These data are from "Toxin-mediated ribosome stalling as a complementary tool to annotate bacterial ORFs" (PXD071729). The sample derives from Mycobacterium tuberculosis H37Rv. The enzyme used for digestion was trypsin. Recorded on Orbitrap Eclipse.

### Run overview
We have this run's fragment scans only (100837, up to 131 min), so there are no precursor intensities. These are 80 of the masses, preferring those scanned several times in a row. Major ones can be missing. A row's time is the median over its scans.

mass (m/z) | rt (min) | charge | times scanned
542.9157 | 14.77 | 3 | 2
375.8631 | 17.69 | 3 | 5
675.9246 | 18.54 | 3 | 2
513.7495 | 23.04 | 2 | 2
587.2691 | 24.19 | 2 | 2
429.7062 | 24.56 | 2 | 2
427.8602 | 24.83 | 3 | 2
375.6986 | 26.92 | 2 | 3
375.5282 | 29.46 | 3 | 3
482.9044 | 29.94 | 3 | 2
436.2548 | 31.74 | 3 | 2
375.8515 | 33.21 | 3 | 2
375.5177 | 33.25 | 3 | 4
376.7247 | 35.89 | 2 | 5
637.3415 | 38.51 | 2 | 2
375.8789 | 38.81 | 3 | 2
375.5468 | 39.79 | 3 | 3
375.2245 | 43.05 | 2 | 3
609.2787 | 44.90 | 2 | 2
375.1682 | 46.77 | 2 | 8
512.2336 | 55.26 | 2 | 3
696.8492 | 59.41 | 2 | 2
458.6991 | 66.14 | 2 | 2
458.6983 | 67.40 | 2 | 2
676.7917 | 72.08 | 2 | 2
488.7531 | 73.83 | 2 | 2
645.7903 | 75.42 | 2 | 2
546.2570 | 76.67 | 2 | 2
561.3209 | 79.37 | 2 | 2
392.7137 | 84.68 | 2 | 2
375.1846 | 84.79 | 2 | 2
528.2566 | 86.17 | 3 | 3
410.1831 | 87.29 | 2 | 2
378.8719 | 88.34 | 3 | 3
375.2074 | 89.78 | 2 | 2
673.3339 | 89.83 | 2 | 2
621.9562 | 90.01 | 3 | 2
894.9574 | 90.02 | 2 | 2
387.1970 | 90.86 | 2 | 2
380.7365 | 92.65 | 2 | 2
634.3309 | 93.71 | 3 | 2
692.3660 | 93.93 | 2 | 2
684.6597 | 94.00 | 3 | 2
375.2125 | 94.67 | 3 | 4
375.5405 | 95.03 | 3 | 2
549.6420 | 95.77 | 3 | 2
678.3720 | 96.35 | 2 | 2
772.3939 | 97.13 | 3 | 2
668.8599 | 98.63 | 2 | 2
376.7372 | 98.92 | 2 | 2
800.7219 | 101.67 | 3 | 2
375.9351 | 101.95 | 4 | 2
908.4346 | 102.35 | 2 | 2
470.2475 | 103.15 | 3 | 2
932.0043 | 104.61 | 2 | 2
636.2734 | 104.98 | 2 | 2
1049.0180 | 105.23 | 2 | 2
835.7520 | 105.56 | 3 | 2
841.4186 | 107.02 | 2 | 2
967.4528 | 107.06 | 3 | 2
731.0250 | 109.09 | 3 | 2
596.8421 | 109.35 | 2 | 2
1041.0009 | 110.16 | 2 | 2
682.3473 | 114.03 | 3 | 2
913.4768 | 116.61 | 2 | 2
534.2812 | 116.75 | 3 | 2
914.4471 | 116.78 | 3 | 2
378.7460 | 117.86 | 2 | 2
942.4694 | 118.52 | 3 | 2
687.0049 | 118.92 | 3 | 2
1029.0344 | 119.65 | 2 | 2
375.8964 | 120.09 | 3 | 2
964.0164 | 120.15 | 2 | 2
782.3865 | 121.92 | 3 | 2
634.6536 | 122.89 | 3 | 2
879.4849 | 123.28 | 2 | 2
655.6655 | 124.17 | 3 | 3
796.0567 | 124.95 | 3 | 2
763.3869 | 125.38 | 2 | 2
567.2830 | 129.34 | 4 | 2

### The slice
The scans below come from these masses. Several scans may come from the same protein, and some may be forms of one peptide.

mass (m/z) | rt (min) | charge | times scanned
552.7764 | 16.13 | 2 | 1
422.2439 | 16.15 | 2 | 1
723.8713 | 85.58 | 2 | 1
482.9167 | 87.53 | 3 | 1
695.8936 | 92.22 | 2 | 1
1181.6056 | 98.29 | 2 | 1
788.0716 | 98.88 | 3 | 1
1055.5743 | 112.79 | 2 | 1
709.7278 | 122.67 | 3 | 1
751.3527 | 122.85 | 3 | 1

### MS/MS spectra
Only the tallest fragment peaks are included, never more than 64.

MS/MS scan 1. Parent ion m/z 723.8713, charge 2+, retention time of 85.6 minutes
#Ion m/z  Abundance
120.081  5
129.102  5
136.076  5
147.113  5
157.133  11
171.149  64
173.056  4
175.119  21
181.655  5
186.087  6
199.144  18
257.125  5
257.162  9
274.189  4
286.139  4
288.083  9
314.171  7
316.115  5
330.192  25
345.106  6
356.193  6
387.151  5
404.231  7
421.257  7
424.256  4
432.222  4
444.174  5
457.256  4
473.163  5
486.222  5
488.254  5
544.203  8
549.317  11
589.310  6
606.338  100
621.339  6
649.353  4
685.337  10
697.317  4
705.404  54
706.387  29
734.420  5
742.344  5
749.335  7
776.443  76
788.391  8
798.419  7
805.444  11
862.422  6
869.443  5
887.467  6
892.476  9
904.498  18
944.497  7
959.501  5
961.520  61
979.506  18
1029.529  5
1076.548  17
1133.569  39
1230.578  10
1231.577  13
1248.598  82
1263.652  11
Annotated peaks: 175.119 [y_1], 274.189 [y_2], 421.257 [y_3], 549.317 [y_5], 606.338 [y_6], 705.404 [y_7], 776.443 [y_8], 904.498 [y_9], 961.520 [y_10], 1076.548 [y_11], 1133.569 [y_12], 1248.598 [y_13], 199.144 [b_2], 314.171 [b_3], 486.222 [b_5], 742.344 [b_8], 257.162 [y_2-NH3], 404.231 [y_3-NH3], 589.310 [y_6-NH3], 887.467 [y_9-NH3], 944.497 [y_10-NH3], 1230.578 [y_13-H2O], 1231.577 [y_13-NH3], 171.149 [a_2], 173.056 [int. DG], 186.087 [int. GQ], 257.125 [int. GQA], 288.083 [int. DGD], 345.106 [int. DGDG], 356.193 [int. GQAV], 387.151 [int. VDGD], 120.081 [imm(F)]
ID: VVDGDGQAVGGAFVR
Reliability: 0.99
Also possible: -

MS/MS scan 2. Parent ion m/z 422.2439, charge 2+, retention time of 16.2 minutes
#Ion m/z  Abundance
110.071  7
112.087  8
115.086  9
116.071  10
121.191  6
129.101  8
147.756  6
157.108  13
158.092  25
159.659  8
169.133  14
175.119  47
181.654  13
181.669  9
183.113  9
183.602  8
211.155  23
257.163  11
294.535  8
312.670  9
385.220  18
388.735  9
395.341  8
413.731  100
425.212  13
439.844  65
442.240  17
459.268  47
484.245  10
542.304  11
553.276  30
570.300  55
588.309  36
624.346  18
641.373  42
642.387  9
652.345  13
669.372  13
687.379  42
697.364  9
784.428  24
Annotated peaks: 175.119 [y_1], 459.268 [y_4], 588.309 [y_5], 687.379 [y_6], 385.220 [b_3], 442.240 [b_4], 570.300 [b_5], 669.372 [b_6], 157.108 [y_1-H2O], 158.092 [y_1-NH3], 257.163 [y_2-NH3], 425.212 [b_4-NH3], 553.276 [b_5-NH3], 652.345 [b_6-NH3], 542.304 [a_5], 641.373 [a_6], 413.731 [precursor-NH3 2+], 112.087 [imm(R-NH3)]
ID: RVEGQVR
Reliability: 0.99
Also possible: -

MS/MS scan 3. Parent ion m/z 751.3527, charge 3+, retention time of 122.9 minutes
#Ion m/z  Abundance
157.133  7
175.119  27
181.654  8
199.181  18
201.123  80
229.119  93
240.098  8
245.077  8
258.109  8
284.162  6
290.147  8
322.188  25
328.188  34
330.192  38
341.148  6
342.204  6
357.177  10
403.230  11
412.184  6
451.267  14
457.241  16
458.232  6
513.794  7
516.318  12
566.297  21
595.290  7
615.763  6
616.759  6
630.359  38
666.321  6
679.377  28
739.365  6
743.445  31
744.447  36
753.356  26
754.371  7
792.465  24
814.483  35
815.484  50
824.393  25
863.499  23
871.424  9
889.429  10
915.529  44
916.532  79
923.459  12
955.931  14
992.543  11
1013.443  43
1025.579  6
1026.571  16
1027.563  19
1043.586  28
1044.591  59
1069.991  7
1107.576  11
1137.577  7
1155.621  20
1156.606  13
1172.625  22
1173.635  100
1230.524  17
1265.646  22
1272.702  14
Annotated peaks: 175.119 [y_1], 322.188 [y_2], 595.290 [y_5], 666.321 [y_6], 753.356 [y_7], 824.393 [y_8], 923.459 [y_9], 955.931 [y_18 2+], 1013.443 [y_19 2+], 1069.991 [y_20 2+], 342.204 [b_3], 1230.524 [b_11], 199.181 [a_2]
ID: LLDSSDEFTAEVVASATGDFR and a sodium ion in place of a proton (+21.982 Da), position not fixed by the fragments
Reliability: 0.90
Also possible: -

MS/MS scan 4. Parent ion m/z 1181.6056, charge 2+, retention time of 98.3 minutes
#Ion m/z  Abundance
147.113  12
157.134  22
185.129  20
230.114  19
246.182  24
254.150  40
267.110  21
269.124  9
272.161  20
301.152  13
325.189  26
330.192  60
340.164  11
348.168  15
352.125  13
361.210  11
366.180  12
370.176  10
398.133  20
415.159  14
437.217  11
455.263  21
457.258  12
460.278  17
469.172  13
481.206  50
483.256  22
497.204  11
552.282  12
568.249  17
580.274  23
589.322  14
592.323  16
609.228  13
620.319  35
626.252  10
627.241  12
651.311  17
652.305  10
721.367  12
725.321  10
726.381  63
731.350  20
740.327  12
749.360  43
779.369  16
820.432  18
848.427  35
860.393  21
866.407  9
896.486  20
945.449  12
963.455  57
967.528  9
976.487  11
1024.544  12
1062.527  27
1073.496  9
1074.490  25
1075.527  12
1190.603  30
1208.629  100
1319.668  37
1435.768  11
Annotated peaks: 147.113 [y_1], 246.182 [y_2], 361.210 [y_3], 460.278 [y_4], 589.322 [y_5], 726.381 [y_6], 896.486 [y_8], 967.528 [y_9], 1024.544 [y_10], 1208.629 [y_12], 1435.768 [y_14], 185.129 [b_2], 272.161 [b_3], 1319.668 [y_13-NH3], 254.150 [b_3-H2O], 325.189 [b_4-H2O], 740.327 [b_9-NH3], 157.134 [a_2], 230.114 [int. SAA], 348.168 [int. HEV-H2O], 366.180 [int. HEV], 370.176 [int. QPSG], 437.217 [int. GIHE], 481.206 [int. HEVD], 483.256 [int. PSGAGI]
ID: ALSAAGNGDAVVQPSGAGIHEVDVK
Reliability: 0.99
Also possible: -

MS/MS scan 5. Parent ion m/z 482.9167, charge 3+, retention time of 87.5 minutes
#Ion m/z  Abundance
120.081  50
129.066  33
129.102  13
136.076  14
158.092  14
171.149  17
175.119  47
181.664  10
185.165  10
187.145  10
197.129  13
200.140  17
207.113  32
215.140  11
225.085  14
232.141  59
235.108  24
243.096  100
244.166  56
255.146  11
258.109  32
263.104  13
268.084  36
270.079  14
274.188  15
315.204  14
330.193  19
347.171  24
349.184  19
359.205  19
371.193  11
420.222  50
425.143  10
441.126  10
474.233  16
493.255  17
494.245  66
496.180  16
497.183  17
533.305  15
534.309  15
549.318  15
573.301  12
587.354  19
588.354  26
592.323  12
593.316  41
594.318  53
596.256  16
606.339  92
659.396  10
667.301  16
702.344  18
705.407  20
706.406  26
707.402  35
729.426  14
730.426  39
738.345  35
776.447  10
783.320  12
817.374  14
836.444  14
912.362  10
The same neutral mass as scan 1, at another charge, but 2 min later. Recurring here: scan 1's y_1, y_2, y_5, y_6, y_7 and y_8.
Annotated peaks: 175.119 [y_1], 274.188 [y_2], 549.318 [y_5], 606.339 [y_6], 705.407 [y_7], 776.447 [y_8], 371.193 [b_4], 158.092 [y_1-NH3], 171.149 [a_2], 120.081 [imm(F)]
ID: VVDGDGQAVGGAFVR
Reliability: 0.99
Also possible: -
Probably co-isolated: DGHDAVADEIASSR/3 at m/z 481.56, with 349.184 [y_3], 420.222 [y_4], 425.143 [b_4], 496.180 [b_5], 533.305 [y_5]

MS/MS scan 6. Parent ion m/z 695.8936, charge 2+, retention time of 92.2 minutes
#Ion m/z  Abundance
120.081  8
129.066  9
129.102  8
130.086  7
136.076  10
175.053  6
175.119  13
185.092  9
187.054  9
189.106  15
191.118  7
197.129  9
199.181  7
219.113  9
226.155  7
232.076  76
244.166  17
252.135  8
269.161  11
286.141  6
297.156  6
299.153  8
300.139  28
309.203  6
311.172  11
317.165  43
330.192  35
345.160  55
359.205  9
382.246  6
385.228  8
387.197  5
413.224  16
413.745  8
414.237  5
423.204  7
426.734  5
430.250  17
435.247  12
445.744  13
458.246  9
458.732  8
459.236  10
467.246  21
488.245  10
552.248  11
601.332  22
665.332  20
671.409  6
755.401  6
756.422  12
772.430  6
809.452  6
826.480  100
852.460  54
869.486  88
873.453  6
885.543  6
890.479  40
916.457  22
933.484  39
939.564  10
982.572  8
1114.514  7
Annotated peaks: 244.166 [y_2], 671.409 [y_7], 885.543 [y_9], 129.102 [y_1-H2O], 130.086 [y_1-NH3], 226.155 [y_2-H2O], 185.092 [b_2-H2O], 286.141 [b_3-H2O]
ID: TTTTTTISGGILPK
Reliability: 0.60
Also possible: something else (0.40)

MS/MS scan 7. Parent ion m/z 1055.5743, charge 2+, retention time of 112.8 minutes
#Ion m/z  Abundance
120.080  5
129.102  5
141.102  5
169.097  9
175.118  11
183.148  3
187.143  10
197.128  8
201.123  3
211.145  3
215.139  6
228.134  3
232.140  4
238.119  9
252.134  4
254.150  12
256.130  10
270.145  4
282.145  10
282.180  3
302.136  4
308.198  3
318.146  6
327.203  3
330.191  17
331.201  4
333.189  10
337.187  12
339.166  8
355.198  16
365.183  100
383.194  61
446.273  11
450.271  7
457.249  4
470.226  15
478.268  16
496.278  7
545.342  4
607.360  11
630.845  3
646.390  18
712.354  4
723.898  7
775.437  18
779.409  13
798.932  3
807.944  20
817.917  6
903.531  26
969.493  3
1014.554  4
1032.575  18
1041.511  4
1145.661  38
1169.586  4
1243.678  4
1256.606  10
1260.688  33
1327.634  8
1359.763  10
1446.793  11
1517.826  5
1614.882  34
Annotated peaks: 175.118 [y_1], 232.140 [y_2], 333.189 [y_3], 446.273 [y_4], 545.342 [y_5], 646.390 [y_6], 775.437 [y_7], 903.531 [y_8], 1032.575 [y_9], 1145.661 [y_10], 1260.688 [y_11], 630.845 [y_11 2+], 1359.763 [y_12], 1446.793 [y_13], 723.898 [y_13 2+], 1517.826 [y_14], 1614.882 [y_15], 807.944 [y_15 2+], 282.145 [b_3], 383.194 [b_4], 496.278 [b_5], 1014.554 [y_9-H2O], 1243.678 [y_11-NH3], 798.932 [y_15-H2O 2+], 365.183 [b_4-H2O], 478.268 [b_5-H2O], 254.150 [a_3], 355.198 [a_4], 141.102 [int. PA-CO], 169.097 [int. PA], 187.143 [int. LT-CO], 197.128 [int. LT-H2O], 201.123 [int. TV], 211.145 [int. LP], 215.139 [int. LT], 238.119 [int. PAS-H2O], 256.130 [int. PAS], 282.180 [int. LPA], 302.136 [int. SVD], 470.226 [int. PASVD]
ID: (-17.03)-QGLTLPASVDLEKETVITGR
Reliability: 0.99
Also possible: -

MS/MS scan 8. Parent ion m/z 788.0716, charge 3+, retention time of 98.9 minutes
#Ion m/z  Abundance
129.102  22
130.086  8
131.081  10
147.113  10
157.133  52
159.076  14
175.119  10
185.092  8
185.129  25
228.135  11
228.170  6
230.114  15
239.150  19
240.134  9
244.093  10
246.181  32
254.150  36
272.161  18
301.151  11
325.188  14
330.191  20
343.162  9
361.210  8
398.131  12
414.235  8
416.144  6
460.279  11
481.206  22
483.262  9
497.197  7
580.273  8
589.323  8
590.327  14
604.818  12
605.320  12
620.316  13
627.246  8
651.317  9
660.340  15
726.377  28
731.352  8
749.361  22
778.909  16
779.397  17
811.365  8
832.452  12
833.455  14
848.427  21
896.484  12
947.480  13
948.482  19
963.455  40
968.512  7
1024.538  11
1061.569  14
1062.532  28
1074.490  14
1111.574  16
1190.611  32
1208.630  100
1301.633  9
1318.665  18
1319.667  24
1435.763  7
Same neutral mass as scan 4, at another charge. The peaks in common include scan 4's y_3, y_4, y_5, y_6, y_8, y_10, y_12 and y_14.
Annotated peaks: 147.113 [y_1], 246.181 [y_2], 361.210 [y_3], 460.279 [y_4], 589.323 [y_5], 726.377 [y_6], 896.484 [y_8], 1024.538 [y_10], 1111.574 [y_11], 1208.630 [y_12], 604.818 [y_12 2+], 1435.763 [y_14], 185.129 [b_2], 272.161 [b_3], 414.235 [b_5], 129.102 [y_1-H2O], 130.086 [y_1-NH3], 228.170 [y_2-H2O], 1190.611 [y_12-H2O], 1318.665 [y_13-H2O], 1319.667 [y_13-NH3], 660.340 [y_13-NH3 2+], 254.150 [b_3-H2O], 325.188 [b_4-H2O], 811.365 [b_10-NH3], 157.133 [a_2], 131.081 [int. SA-CO], 159.076 [int. SA], 185.092 [int. PS], 228.135 [int. VQ], 230.114 [int. SAA], 244.093 [int. GDA], 343.162 [int. GDAV], 481.206 [int. HEVD], 605.320 [y_12 2+ M+1]
ID: ALSAAGNGDAVVQPSGAGIHEVDVK
Reliability: 0.99
Also possible: -

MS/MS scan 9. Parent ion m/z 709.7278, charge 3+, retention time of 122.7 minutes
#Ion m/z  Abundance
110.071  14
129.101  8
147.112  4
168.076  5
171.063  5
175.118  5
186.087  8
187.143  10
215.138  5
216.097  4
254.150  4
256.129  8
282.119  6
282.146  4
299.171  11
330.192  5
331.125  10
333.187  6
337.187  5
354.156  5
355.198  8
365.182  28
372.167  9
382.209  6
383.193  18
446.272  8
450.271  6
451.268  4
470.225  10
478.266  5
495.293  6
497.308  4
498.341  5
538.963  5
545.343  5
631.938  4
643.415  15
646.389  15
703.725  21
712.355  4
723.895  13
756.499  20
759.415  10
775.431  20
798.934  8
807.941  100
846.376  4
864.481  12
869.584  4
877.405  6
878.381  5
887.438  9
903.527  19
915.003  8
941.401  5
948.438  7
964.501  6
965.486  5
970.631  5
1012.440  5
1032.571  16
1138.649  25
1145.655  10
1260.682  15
Compared with scan 7, this peptide measures about 17.03 Da heavier. Recurring here: that scan's y_6, y_7, y_8, y_9, y_10, y_11, y_13 2+ and y_15 2+. Moved by the same mass: that scan's b_3 to 299.171.
Annotated peaks: 175.118 [y_1], 333.187 [y_3], 446.272 [y_4], 545.343 [y_5], 646.389 [y_6], 775.431 [y_7], 903.527 [y_8], 1032.571 [y_9], 1145.655 [y_10], 1260.682 [y_11], 723.895 [y_13 2+], 759.415 [y_14 2+], 807.941 [y_15 2+], 864.481 [y_16 2+], 915.003 [y_17 2+], 186.087 [b_2], 299.171 [b_3], 798.934 [y_15-H2O 2+], 168.076 [b_2-H2O], 282.146 [b_3-NH3], 382.209 [b_4-H2O], 383.193 [b_4-NH3], 495.293 [b_5-H2O], 965.486 [b_10-NH3], 703.725 [precursor-H2O 3+], 187.143 [int. LT-CO], 215.138 [int. LT], 256.129 [int. PAS], 355.198 [int. PASV], 470.225 [int. PASVD]
ID: QGLTLPASVDLEKETVITGR
Reliability: 0.99
Also possible: -

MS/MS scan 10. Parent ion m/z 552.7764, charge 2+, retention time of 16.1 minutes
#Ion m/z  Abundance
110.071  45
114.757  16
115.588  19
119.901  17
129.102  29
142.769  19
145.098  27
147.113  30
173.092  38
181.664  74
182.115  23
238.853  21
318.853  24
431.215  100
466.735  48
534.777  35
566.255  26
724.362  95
Annotated peaks: 147.113 [y_1], 724.362 [y_6], 431.215 [y_7 2+], 466.735 [y_8 2+], 173.092 [b_2], 129.102 [y_1-H2O], 145.098 [a_2], 110.071 [imm(H)]
ID: TAAHGYTQQK
Reliability: 0.90
Also possible: -

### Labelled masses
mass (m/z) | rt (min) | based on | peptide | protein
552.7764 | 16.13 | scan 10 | TAAHGYTQQK | ricR
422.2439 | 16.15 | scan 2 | RVEGQVR | ricR
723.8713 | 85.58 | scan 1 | VVDGDGQAVGGAFVR | sseC2
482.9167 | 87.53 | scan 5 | VVDGDGQAVGGAFVR | sseC2
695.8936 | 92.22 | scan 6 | TTTTTTISGGILPK (uncertain) | fadE19, if the peptide is right
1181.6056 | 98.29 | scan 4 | ALSAAGNGDAVVQPSGAGIHEVDVK | sseC2
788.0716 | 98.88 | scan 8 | ALSAAGNGDAVVQPSGAGIHEVDVK | sseC2
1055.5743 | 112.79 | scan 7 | (-17.03)-QGLTLPASVDLEKETVITGR | sseC2
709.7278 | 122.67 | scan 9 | QGLTLPASVDLEKETVITGR | sseC2
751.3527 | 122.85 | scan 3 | LLDSSDEFTAEVVASATGDFR + a sodium ion in place of a proton (+21.982 Da) (site open) | sseC2

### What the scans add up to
- Scans 1, 3, 4, 5, 7, 8 and 9: 4 peptides of Uncharacterized protein Rv0814c (sseC2, P0CG95). These scans cover residues 7-62 and 74-98 of its 100 residues.
- Scans 2 and 10: 2 peptides of Copper-sensing transcriptional repressor RicR (ricR, O07434). These scans cover residues 2-11 and 20-26 of its 96 residues.